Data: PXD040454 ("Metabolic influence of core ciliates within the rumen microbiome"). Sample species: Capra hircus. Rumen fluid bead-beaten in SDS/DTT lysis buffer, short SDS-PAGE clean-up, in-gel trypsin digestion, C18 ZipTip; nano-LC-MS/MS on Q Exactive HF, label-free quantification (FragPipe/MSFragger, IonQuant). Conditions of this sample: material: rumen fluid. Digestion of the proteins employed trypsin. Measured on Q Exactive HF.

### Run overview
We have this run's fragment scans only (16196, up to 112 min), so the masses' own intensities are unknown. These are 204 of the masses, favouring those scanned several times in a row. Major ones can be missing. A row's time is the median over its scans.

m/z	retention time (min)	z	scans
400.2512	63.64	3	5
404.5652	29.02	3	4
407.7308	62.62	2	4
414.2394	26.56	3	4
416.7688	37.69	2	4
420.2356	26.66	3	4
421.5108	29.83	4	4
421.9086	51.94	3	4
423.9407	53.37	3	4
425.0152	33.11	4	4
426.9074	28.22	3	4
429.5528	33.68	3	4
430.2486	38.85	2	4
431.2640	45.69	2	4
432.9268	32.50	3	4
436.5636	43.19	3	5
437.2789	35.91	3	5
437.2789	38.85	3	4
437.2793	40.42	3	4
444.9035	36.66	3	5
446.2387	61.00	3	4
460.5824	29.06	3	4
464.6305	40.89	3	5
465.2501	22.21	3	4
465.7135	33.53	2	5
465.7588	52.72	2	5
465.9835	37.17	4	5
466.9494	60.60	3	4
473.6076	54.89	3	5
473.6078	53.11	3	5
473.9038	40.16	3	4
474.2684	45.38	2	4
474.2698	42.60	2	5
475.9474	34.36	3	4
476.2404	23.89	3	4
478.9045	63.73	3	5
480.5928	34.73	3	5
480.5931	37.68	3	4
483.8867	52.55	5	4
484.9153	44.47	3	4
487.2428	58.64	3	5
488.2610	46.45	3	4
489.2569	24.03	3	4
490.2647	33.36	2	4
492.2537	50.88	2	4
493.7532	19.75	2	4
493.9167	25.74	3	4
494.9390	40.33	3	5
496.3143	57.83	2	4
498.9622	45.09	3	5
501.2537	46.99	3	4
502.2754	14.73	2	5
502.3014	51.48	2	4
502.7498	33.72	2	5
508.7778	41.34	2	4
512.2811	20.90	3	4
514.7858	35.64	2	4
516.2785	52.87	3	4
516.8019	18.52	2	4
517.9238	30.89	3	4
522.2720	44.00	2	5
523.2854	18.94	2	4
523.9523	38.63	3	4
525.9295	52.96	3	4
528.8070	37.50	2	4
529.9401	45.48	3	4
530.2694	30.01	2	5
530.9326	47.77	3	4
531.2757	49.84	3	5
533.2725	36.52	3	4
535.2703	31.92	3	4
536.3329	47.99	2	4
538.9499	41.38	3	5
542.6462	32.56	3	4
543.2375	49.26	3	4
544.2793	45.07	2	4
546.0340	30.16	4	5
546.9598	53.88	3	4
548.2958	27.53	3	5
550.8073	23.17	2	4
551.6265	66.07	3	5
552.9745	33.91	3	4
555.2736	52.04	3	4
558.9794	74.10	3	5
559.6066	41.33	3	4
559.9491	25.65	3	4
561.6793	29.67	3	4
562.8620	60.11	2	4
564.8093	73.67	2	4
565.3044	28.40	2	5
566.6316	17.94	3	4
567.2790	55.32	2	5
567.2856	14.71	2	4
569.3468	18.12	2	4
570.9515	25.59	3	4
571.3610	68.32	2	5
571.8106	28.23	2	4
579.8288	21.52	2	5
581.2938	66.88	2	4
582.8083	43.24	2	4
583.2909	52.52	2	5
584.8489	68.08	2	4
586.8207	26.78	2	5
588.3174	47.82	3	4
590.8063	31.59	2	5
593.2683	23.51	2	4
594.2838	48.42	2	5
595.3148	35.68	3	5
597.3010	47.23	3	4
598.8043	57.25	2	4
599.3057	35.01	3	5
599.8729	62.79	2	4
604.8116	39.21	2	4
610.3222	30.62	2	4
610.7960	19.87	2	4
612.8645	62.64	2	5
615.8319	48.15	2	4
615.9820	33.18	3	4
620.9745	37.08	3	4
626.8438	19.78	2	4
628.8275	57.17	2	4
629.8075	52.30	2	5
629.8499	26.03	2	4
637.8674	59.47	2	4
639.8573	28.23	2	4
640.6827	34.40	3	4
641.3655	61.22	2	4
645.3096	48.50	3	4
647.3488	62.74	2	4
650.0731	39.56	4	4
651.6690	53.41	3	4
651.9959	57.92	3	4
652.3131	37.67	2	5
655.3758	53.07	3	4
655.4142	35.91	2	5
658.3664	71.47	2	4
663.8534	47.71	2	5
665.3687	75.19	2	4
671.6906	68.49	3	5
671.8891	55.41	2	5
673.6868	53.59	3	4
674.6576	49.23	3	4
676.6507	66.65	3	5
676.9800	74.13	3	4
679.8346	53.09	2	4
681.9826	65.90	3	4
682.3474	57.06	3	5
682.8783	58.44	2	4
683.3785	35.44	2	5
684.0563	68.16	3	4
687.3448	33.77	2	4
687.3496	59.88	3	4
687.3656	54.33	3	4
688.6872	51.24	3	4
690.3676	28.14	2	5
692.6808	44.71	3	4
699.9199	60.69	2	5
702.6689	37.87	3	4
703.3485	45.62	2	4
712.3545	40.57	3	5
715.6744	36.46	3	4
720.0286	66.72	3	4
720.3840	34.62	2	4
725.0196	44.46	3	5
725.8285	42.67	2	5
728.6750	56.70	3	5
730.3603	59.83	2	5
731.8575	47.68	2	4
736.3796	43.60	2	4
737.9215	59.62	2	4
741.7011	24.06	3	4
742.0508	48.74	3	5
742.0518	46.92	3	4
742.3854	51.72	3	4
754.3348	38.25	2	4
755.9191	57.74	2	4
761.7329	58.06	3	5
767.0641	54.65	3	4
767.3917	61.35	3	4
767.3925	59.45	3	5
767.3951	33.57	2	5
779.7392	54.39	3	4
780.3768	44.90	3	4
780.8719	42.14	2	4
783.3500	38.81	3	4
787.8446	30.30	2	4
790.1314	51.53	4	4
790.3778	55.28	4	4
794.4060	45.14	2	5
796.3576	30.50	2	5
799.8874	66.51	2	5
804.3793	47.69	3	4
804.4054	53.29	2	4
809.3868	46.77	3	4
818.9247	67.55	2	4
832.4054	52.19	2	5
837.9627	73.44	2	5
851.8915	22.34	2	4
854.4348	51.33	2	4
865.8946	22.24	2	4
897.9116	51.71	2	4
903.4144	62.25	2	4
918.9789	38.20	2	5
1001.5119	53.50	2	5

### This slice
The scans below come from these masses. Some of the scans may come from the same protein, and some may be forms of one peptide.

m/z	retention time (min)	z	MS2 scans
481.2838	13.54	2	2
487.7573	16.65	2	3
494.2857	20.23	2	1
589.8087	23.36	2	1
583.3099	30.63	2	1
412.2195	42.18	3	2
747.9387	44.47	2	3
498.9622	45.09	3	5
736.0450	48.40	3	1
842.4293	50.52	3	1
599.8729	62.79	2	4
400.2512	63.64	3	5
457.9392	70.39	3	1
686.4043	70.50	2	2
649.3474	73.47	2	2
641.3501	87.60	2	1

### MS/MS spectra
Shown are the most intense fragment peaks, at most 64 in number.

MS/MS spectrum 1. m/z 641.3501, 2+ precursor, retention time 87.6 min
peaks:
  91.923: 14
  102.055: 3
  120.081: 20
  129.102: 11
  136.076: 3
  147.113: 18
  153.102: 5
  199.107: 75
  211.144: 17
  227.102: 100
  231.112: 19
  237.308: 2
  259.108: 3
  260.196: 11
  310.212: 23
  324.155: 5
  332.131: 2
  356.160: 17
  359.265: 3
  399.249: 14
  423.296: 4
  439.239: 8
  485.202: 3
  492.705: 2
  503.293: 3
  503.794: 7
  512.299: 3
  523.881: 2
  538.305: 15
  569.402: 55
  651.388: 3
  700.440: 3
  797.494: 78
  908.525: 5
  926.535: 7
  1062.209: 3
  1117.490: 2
Fragment annotation:
mz,ion
102.06,Imm-E
120.08,Imm-F
129.10,y1-H2O
147.11,y1
199.11,PE-CO internal
211.14,PL internal
227.10,PE internal
231.11,a2
259.11,b2
260.20,y2
310.21,PLV internal
324.16,PEP internal
356.16,b3
359.27,y3
399.25,y7++
423.30,PLVL internal
439.24,PMPL internal
485.20,b4
503.29,y9-H2O++
512.30,y9++
538.31,PMPLV internal
569.40,y5
651.39,PMPLVL internal
700.44,y6
797.49,y7
908.53,y8-H2O
926.54,y8
Best match: [Gln->pyro-Glu]-QFPEPMPLVLK, 0.99

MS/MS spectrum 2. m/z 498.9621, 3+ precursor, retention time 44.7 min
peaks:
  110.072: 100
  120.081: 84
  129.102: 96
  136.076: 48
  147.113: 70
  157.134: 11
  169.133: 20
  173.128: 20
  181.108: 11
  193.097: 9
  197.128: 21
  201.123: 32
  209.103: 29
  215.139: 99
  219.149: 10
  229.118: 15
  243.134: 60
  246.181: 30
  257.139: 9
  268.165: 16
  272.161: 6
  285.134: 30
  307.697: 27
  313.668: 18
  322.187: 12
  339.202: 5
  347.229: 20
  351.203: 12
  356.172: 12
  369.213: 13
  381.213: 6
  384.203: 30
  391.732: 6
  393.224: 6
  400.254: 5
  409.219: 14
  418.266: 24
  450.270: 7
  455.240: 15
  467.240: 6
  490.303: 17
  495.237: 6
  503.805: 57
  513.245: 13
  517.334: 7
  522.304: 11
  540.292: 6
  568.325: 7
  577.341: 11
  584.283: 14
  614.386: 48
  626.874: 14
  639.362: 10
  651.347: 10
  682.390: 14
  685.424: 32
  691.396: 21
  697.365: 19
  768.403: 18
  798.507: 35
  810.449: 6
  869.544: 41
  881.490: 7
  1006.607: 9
Fragment annotation:
mz,ion
110.07,Imm-H
120.08,Imm-F
129.10,y1-H2O
147.11,y1
169.13,PV-CO internal
181.11,HA-CO internal
197.13,PV internal
201.12,y4-NH3++
209.10,HA internal
215.14,a2
229.12,EV internal
243.13,b2
246.18,y2
257.14,FH-CO internal
268.17,APV internal
272.16,VAT internal
285.13,FH internal
307.70,y6++
313.67,b5++
322.19,HAL internal
339.20,APVA internal
347.23,y3
356.17,FHA internal
369.21,PVAT internal
384.20,VFH internal
393.22,HALA internal
400.25,y4-H2O
418.27,y4
455.24,VFHA internal
503.81,y10++
513.25,EVFH internal
517.33,y5
577.34,y11++
614.39,y6
626.87,y12++
682.39,y13-H2O++
685.42,y7
691.40,y13++
697.37,b6
798.51,y8
810.45,b7
869.54,y9
881.49,b8
1006.61,y10
Best match: IEVFHALAPVATVK, 0.99

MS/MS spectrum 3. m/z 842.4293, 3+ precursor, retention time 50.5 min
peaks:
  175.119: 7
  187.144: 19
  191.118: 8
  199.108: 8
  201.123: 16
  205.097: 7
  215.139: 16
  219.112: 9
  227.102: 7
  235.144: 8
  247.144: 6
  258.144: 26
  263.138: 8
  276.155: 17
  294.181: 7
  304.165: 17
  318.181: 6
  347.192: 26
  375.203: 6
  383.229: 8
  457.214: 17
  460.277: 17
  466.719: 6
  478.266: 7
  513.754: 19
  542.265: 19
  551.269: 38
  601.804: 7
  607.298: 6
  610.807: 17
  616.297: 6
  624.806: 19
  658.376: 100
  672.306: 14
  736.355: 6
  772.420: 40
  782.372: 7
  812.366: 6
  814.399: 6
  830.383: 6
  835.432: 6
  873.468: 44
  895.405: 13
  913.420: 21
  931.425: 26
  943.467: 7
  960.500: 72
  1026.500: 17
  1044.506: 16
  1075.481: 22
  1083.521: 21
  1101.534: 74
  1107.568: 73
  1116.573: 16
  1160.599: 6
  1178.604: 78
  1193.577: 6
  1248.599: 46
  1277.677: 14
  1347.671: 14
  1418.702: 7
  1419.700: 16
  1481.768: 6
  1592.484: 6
Fragment annotation:
mz,ion
187.14,TI-CO internal
191.12,AF-CO internal
199.11,PT internal
205.10,GF internal
215.14,TI internal
219.11,AF internal
235.14,a2
247.14,FV internal
258.14,y2-H2O
263.14,b2
276.16,y2
304.17,GFV internal
318.18,IGF internal
347.19,y3
375.20,GFVA internal
383.23,PTLA internal
457.21,b4
460.28,y4
513.75,b10-H2O++
542.27,b11-H2O++
551.27,b11++
616.30,b12-NH3++
624.81,b12++
658.38,y6
672.31,b6
772.42,y7
812.37,b8-H2O
830.38,b8
873.47,y8
913.42,b9-H2O
931.43,b9
943.47,y9-NH3
960.50,y9
1026.50,b10-H2O
1044.51,b10
1083.52,b11-H2O
1101.53,b11
1107.57,y10
1160.60,y11-H2O
1178.60,y11
1248.60,b12
1277.68,y12
1347.67,b13
1418.70,b14
1481.77,y14
Best match: YVGHSQGTTIGFVAFSTNPTLAEK, 0.99

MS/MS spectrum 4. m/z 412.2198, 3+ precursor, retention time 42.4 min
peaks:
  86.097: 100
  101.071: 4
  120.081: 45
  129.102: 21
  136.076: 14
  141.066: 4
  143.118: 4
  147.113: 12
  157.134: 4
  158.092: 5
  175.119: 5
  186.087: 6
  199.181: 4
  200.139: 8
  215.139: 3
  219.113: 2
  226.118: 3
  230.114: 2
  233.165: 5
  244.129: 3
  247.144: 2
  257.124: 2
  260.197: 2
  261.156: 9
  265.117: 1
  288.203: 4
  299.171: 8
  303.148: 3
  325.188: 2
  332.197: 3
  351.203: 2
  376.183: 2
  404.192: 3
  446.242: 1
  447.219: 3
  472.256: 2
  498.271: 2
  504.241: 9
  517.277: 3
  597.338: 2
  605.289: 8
Fragment annotation:
mz,ion
86.10,Imm-L/I
120.08,Imm-F
129.10,y1-H2O
147.11,y1
158.09,a2
186.09,b2
215.14,IT internal
219.11,FA internal
230.11,TGA internal
244.13,y2-NH3
261.16,y2
299.17,b3
303.15,y6++
332.20,ALF internal
376.18,y3
446.24,b4
447.22,y4
504.24,y5
517.28,b5
605.29,y6
Best match: NALFAITGADNK, 0.99

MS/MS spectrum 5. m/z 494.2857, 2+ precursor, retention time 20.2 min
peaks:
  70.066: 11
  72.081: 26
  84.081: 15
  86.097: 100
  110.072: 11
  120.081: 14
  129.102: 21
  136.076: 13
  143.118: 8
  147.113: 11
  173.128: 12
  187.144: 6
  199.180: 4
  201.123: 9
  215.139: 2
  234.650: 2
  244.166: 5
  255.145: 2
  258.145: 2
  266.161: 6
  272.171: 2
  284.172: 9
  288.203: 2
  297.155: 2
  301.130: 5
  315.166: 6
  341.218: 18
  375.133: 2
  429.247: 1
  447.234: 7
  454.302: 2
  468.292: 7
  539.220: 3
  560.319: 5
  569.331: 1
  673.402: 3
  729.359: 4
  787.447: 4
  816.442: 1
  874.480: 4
Fragment annotation:
mz,ion
84.08,Imm-K-NH3
86.10,Imm-L/I
110.07,Imm-H
129.10,y1-H2O
136.08,Imm-Y
147.11,y1
173.13,a2
201.12,b2
266.16,y2-H2O
284.17,y2
297.16,b3-H2O
301.13,YH internal
315.17,b3
341.22,NLI internal
447.23,y3
560.32,y4
673.40,y5
787.45,y6
874.48,y7
Best match: LSNLIYHK, 0.99

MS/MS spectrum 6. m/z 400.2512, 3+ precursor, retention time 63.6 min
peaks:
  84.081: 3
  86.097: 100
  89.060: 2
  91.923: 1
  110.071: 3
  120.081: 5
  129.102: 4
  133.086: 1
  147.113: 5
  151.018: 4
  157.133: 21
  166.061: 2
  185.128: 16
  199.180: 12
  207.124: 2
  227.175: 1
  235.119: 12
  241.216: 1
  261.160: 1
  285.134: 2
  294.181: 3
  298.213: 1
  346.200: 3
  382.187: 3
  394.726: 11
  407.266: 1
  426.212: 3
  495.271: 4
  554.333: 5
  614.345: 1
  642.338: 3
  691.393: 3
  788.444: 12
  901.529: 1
Fragment annotation:
mz,ion
84.08,Imm-K-NH3
86.10,Imm-L/I
110.07,Imm-H
120.08,Imm-F
129.10,y1-H2O
147.11,y1
157.13,a2
185.13,b2
199.18,LI-CO internal
207.12,PH-CO internal
227.18,LI internal
235.12,PH internal
261.16,FL internal
285.13,HF internal
294.18,y2
298.21,b3
346.20,y5++
382.19,PHF internal
394.73,y6++
407.27,y3
495.27,IPHF internal
554.33,y4
642.34,PHFLF internal
691.39,y5
788.44,y6
901.53,y7
Best match: LALIPHFLFK, 0.99

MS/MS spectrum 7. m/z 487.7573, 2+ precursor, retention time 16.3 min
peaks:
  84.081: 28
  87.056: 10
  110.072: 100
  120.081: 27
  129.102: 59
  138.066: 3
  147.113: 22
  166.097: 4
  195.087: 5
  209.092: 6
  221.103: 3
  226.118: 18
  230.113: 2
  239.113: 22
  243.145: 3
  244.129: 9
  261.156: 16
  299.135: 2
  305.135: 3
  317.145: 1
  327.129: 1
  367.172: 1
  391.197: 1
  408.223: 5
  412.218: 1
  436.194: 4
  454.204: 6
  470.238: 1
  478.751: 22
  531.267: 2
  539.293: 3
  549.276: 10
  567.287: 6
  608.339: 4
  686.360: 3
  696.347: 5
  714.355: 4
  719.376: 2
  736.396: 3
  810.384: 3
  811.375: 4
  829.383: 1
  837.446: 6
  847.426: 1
Fragment annotation:
mz,ion
84.08,Imm-K-NH3
87.06,Imm-N
110.07,Imm-H
120.08,Imm-F
129.10,y1-H2O
147.11,y1
221.10,b2-H2O
230.11,TQ internal
239.11,b2
243.15,y2-H2O
244.13,y2-NH3
261.16,y2
299.14,TQS-H2O internal
317.15,TQS internal
367.17,b3
391.20,y3-NH3
408.22,y3
436.19,b4-H2O
454.20,b4
478.75,precursor-H2O++
539.29,a5
549.28,b5-H2O
567.29,b5
608.34,y5
686.36,a6
696.35,b6-H2O
714.36,b6
719.38,y6-NH3
736.40,y6
810.38,b7-H2O
811.38,b7-NH3
837.45,y7
Best match: HTQSLFNK, 0.99

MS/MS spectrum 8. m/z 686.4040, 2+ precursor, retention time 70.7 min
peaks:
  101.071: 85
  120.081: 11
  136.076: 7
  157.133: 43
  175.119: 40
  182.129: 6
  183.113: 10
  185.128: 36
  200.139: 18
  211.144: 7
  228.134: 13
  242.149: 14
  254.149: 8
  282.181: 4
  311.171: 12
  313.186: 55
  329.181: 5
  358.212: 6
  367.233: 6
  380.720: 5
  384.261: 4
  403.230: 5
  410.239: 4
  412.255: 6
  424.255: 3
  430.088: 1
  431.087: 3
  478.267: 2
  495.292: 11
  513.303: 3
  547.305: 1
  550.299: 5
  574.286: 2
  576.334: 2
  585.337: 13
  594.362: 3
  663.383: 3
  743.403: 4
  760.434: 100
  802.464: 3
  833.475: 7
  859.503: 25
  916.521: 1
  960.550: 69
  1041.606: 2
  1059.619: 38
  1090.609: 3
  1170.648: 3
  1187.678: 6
Fragment annotation:
mz,ion
101.07,Imm-Q
120.08,Imm-F
157.13,a2
175.12,y1
185.13,b2
200.14,QV-CO internal
211.14,PL internal
228.13,QV internal
242.15,LQ internal
311.17,QVT-H2O internal
313.19,b3
329.18,QVT internal
358.21,PLF internal
380.72,y6++
384.26,a4
403.23,y3
412.26,b4
495.29,b5-H2O
513.30,b5
550.30,y4
585.34,y10-H2O++
594.36,b6-H2O
663.38,y5
743.40,y6-NH3
760.43,y6
859.50,y7
960.55,y8
1041.61,y9-H2O
1059.62,y9
1170.65,y10-NH3
1187.68,y10
Best match: ALQVTVPLFLDR, 0.99

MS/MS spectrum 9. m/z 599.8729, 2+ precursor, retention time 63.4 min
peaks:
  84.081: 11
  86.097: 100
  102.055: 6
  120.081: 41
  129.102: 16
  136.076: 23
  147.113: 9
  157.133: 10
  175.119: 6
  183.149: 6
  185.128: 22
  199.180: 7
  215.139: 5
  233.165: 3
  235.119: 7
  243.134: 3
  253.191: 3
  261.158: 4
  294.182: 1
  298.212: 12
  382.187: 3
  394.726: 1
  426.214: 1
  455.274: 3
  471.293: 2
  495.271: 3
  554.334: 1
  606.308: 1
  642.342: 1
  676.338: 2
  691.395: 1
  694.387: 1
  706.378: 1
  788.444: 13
The same neutral mass as scan 6, at another charge and at about the same time. Shared peaks include that scan's b2, b3, y1, y2, y4, y5, y6 and y6++.
Fragment annotation:
mz,ion
84.08,Imm-K-NH3
86.10,Imm-L/I
120.08,Imm-F
129.10,y1-H2O
147.11,y1
157.13,a2
185.13,b2
233.17,FL-CO internal
235.12,PH internal
261.16,FL internal
294.18,y2
298.21,b3
382.19,PHF internal
394.73,y6++
495.27,IPHF internal
554.33,y4
642.34,PHFLF internal
691.40,y5
788.44,y6
Best match: LALIPHFLFK, 0.99

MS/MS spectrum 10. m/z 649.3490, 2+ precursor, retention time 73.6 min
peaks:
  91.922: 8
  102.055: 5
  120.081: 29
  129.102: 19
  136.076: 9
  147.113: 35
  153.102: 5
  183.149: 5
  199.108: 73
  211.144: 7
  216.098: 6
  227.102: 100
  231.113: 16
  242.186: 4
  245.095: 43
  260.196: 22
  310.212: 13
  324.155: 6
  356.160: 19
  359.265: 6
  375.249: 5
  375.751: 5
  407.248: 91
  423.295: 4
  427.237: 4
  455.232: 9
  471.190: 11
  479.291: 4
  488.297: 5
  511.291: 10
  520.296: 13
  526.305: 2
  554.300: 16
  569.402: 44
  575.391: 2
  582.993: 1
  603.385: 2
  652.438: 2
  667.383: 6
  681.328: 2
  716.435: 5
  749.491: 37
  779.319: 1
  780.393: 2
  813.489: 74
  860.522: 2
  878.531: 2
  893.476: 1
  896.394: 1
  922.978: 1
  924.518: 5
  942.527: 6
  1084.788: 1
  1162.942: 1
Compared with scan 1, the neutral mass is about 16.00 Da heavier. The peaks in common include that scan's b3, y1, y2, y3 and y5. Shifted by that mass, divided by the ion's charge: that scan's y6 to 716.44, y7 to 813.49, y7++ to 407.25, y8 to 942.53, y9++ to 520.30.
Fragment annotation:
mz,ion
102.06,Imm-E
120.08,Imm-F
129.10,y1-H2O
147.11,y1
183.15,PL-CO internal
199.11,PE-CO internal
211.14,PL internal
227.10,PE internal
231.11,a2
242.19,y2-H2O
245.10,PM[Oxidation] internal
260.20,y2
310.21,PLV internal
324.16,PEP internal
356.16,b3
359.27,y3
375.25,y7-CH4SO++
407.25,y7++
423.30,PLVL internal
455.23,PM[Oxidation]PL internal
471.19,PEPM[Oxidation] internal
488.30,y9-CH4SO++
511.29,y9-H2O++
520.30,y9++
554.30,PM[Oxidation]PLV internal
569.40,y5
652.44,y6-CH4SO
667.38,PM[Oxidation]PLVL internal
681.33,PEPM[Oxidation]PL internal
716.44,y6
749.49,y7-CH4SO
813.49,y7
878.53,y8-CH4SO
924.52,y8-H2O
942.53,y8
Best match: [Gln->pyro-Glu]-QFPEPM[Oxidation]PLVLK, 0.99

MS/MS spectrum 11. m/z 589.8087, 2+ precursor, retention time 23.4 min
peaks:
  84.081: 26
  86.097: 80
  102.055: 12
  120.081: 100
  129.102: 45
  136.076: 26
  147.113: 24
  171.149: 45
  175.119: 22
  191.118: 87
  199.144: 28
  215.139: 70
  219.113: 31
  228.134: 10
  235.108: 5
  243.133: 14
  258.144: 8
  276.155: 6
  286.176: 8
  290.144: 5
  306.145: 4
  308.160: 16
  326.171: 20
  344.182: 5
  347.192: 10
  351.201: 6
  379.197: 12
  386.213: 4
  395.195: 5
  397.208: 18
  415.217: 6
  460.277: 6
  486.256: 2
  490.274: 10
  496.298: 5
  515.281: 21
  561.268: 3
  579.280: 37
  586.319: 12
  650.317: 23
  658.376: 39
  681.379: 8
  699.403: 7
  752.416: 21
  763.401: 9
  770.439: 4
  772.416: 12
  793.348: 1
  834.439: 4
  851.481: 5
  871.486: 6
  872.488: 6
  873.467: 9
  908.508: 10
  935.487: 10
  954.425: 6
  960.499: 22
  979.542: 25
Against scan 3, this peptide measures about 1346.66 Da lighter. The peaks in common include that scan's y2, y3, y4, y6, y7, y8 and y9.
Fragment annotation:
mz,ion
84.08,Imm-K-NH3
86.10,Imm-L/I
102.06,Imm-E
120.08,Imm-F
129.10,y1-H2O
147.11,y1
191.12,a2
215.14,TL internal
219.11,b2
235.11,FS internal
258.14,y2-H2O
276.16,y2
286.18,TLA internal
306.15,b3
347.19,y3
415.22,TLAE internal
460.28,y4
658.38,y6
772.42,y7
873.47,y8
960.50,y9
Best match: AFSTNPTLAEK, 0.99

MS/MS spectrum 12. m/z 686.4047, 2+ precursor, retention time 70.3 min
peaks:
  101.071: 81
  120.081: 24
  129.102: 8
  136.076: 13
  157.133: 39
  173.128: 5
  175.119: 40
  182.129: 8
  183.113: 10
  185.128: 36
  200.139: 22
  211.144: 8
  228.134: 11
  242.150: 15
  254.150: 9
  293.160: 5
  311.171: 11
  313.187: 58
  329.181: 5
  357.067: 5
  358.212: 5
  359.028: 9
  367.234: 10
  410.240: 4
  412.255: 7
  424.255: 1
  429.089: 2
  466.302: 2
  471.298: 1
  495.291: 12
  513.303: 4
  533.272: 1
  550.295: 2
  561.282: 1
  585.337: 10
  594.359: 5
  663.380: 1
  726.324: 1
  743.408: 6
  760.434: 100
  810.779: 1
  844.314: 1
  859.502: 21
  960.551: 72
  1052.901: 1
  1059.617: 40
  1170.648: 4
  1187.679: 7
Same precursor as scan 8 and at about the same time. Recurring here: scan 8's y1, y4, y5, y6, y7, y8, y9 and y10.
Fragment annotation:
mz,ion
101.07,Imm-Q
120.08,Imm-F
157.13,a2
175.12,y1
185.13,b2
200.14,QV-CO internal
211.14,PL internal
228.13,QV internal
242.15,LQ internal
311.17,QVT-H2O internal
313.19,b3
329.18,QVT internal
358.21,PLF internal
412.26,b4
471.30,PLFL internal
495.29,b5-H2O
513.30,b5
533.27,y4-NH3
550.30,y4
585.34,y10-H2O++
594.36,b6-H2O
663.38,y5
743.41,y6-NH3
760.43,y6
859.50,y7
960.55,y8
1059.62,y9
1170.65,y10-NH3
1187.68,y10
Best match: ALQVTVPLFLDR, 0.99

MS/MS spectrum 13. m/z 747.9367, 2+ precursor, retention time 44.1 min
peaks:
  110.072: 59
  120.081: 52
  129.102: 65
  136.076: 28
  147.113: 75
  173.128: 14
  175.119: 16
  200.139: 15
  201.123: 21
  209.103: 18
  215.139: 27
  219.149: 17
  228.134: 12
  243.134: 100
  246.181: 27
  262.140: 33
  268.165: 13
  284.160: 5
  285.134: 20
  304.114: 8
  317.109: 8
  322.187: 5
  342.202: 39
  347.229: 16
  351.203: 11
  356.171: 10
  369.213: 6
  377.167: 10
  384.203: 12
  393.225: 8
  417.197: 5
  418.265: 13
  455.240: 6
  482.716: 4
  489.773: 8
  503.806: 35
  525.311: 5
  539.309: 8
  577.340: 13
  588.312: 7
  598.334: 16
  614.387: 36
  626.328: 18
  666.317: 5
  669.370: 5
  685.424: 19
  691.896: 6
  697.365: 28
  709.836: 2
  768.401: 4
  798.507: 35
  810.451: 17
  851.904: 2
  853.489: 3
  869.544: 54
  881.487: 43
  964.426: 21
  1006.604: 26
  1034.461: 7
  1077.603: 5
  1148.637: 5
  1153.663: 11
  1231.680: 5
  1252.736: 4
The same neutral mass as scan 2, at another charge. The peaks in common include scan 2's y4, y6, y7, y8, y9, y10, y10++ and y11++.
Fragment annotation:
mz,ion
110.07,Imm-H
120.08,Imm-F
129.10,y1-H2O
147.11,y1
173.13,TV-CO internal
201.12,TV internal
209.10,HA internal
215.14,a2
243.13,b2
246.18,y2
268.17,APV internal
285.13,FH internal
322.19,HAL internal
342.20,b3
347.23,y3
356.17,FHA internal
369.21,PVAT internal
384.20,VFH internal
393.23,HALA internal
418.27,y4
455.24,VFHA internal
489.77,b9++
503.81,y10++
539.31,b10++
577.34,y11++
598.33,a5
614.39,y6
626.33,b5
669.37,a6
685.42,y7
697.37,b6
798.51,y8
810.45,b7
853.49,a8
869.54,y9
881.49,b8
1006.60,y10
1077.60,b10
1148.64,b11
1153.66,y11
1231.68,b12-H2O
1252.74,y12
Best match: IEVFHALAPVATVK, 0.99

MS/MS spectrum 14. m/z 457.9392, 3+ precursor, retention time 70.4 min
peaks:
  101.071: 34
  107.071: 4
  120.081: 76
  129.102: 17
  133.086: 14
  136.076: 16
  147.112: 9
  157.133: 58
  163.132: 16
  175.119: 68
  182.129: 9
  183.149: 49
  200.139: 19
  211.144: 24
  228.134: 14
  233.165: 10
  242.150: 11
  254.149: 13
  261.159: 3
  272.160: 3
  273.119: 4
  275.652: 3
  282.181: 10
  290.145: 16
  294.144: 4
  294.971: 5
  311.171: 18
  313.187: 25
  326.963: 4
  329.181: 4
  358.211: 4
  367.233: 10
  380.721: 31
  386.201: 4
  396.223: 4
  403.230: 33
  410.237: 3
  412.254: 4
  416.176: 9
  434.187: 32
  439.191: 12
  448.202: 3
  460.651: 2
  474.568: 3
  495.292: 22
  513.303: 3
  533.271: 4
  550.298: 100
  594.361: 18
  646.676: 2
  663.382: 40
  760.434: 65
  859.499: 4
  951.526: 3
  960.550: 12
The same neutral mass as scan 12, in a different charge state and at about the same time. Recurring here: scan 12's b4, b5, y1, y4, y5, y6, y7 and y8.
Fragment annotation:
mz,ion
101.07,Imm-Q
120.08,Imm-F
157.13,a2
175.12,y1
183.15,PL-CO internal
200.14,QV-CO internal
211.14,PL internal
228.13,QV internal
233.17,LF-CO internal
242.15,LQ internal
261.16,LF internal
273.12,y2-NH3
275.65,y4++
290.15,y2
311.17,QVT-H2O internal
313.19,b3
329.18,QVT internal
358.21,PLF internal
380.72,y6++
386.20,y3-NH3
403.23,y3
412.25,b4
495.29,b5-H2O
513.30,b5
533.27,y4-NH3
550.30,y4
594.36,b6-H2O
663.38,y5
760.43,y6
859.50,y7
960.55,y8
Best match: ALQVTVPLFLDR, 0.99

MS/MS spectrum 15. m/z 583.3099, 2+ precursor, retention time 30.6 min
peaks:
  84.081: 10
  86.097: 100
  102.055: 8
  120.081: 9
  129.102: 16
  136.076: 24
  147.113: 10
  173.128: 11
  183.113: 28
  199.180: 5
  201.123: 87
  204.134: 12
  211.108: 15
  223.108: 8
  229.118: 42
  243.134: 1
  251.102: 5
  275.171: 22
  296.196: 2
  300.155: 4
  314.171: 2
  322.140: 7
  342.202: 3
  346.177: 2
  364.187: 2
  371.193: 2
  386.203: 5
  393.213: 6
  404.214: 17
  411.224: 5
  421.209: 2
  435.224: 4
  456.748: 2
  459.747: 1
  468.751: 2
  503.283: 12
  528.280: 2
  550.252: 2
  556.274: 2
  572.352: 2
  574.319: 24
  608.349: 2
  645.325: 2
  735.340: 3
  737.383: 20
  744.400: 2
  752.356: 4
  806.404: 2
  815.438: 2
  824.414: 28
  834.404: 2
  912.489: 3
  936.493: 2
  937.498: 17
Fragment annotation:
mz,ion
84.08,Imm-K-NH3
86.10,Imm-L/I
102.06,a1
129.10,y1-H2O
136.08,Imm-Y
147.11,y1
201.12,a2
204.13,y2
211.11,b2-H2O
223.11,SY-CO internal
229.12,b2
251.10,SY internal
275.17,y3
300.16,AVE internal
322.14,SYA internal
342.20,b3
346.18,LSY-H2O internal
364.19,LSY internal
371.19,AVEA internal
386.20,y4-H2O
404.21,y4
411.22,b4-H2O
421.21,SYAV internal
435.22,LSYA internal
503.28,y5
574.32,y6
645.33,b6-H2O
737.38,y7
806.40,y8-H2O
824.41,y8
937.50,y9
Best match: EVLSYAVEAGK, 0.99

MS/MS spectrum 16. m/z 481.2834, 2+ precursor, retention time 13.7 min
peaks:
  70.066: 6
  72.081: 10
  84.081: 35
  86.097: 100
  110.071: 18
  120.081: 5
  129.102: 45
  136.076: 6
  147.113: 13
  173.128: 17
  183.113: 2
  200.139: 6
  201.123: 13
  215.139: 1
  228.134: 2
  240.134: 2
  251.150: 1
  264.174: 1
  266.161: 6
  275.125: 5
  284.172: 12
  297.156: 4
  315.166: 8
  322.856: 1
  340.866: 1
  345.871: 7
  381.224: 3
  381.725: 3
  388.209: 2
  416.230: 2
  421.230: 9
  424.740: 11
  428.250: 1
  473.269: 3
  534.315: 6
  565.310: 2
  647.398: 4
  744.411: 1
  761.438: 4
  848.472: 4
Fragment annotation:
mz,ion
84.08,Imm-K-NH3
86.10,Imm-L/I
110.07,Imm-H
129.10,y1-H2O
147.11,y1
173.13,a2
183.11,b2-H2O
200.14,NL-CO internal
201.12,b2
228.13,NL internal
251.15,IH internal
266.16,y2-H2O
275.13,HH internal
284.17,y2
297.16,b3-H2O
315.17,b3
381.22,y6++
388.21,IHH internal
416.23,y7-NH3++
421.23,y3
424.74,y7++
428.25,b4
534.32,y4
647.40,y5
744.41,y6-NH3
761.44,y6
848.47,y7
Best match: LSNLIHHK, 0.99

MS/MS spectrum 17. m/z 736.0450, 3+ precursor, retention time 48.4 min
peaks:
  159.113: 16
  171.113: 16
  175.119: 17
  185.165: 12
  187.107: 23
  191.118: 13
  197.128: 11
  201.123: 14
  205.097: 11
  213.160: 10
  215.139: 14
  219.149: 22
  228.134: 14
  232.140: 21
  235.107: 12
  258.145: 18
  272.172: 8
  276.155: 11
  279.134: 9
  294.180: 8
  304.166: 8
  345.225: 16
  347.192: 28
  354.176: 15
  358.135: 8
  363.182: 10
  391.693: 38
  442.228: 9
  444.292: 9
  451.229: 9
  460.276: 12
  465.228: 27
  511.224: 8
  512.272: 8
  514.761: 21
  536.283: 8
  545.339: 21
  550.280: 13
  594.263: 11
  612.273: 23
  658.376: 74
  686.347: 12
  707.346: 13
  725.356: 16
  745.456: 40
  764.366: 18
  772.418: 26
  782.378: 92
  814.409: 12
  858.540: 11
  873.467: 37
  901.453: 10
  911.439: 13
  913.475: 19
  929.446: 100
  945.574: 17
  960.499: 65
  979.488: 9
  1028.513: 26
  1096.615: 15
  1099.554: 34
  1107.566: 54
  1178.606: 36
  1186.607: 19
Against scan 3, this peptide measures about 319.15 Da lighter. Recurring here: that scan's y3, y4, y6, y7, y8, y9, y10 and y11. Moved by the same mass, divided by the ion's charge: scan 3's b8 to 511.22 (b5 here), b9 to 612.27 (b6 here), b10 to 725.36 (b7 here), b11 to 782.38 (b8 here), b11++ to 391.69 (b8++ here).
Fragment annotation:
mz,ion
171.11,IG internal
197.13,TI-H2O internal
205.10,GF internal
215.14,TI internal
235.11,FS internal
258.15,y2-H2O
276.16,y2
304.17,GFV internal
347.19,y3
354.18,b7-H2O++
363.18,b7++
391.69,b8++
460.28,y4
465.23,b9++
511.22,b5
512.27,PTLAE internal
514.76,b10++
550.28,b11++
594.26,b6-H2O
612.27,b6
658.38,y6
707.35,b7-H2O
725.36,b7
764.37,b8-H2O
772.42,y7
782.38,b8
873.47,y8
901.45,a9
911.44,b9-H2O
929.45,b9
960.50,y9
1028.51,b10
1099.55,b11
1107.57,y10
1178.61,y11
Best match: HSQGTTIGFVAFSTNPTLAEK, 0.99

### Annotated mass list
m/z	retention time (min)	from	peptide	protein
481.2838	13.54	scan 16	LSNLIHHK	Lipase (A0A452DKW6)
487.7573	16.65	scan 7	HTQSLFNK	Lipase (A0A452DKW6)
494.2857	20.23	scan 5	LSNLIYHK	a variant or close relative of Lipase (A0A452DKW6)
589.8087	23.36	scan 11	AFSTNPTLAEK	Lipase (A0A452DKW6)
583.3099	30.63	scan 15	EVLSYAVEAGK	BPIFB2
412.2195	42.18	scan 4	NALFAITGADNK	Lipase (A0A452DKW6)
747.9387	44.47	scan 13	IEVFHALAPVATVK	Lipase (A0A452DKW6)
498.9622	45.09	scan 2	IEVFHALAPVATVK	Lipase (A0A452DKW6)
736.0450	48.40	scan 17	HSQGTTIGFVAFSTNPTLAEK	Lipase (A0A452DKW6)
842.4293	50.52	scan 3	YVGHSQGTTIGFVAFSTNPTLAEK	Lipase (A0A452DKW6)
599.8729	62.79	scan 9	LALIPHFLFK	Lipase (A0A452DKW6)
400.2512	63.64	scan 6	LALIPHFLFK	Lipase (A0A452DKW6)
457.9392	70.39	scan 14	ALQVTVPLFLDR	BPIFB2
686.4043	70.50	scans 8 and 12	ALQVTVPLFLDR	BPIFB2
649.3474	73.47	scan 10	[Gln->pyro-Glu]-QFPEPM[Oxidation]PLVLK	BPIFB2
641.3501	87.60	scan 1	[Gln->pyro-Glu]-QFPEPMPLVLK	BPIFB2

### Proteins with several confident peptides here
- Scans 1, 8, 10, 12, 14 and 15: 3 peptides of BPI fold containing family B member 2 (BPIFB2, A0A452G941). These scans cover residues 33-43, 49-60 and 308-318 of its 459 residues.
- Scans 2, 3, 4, 5, 6, 7, 9, 11, 13, 16 and 17: 9 peptides of Lipase (LOC108634714, A0A452DKW6) or of its close relatives.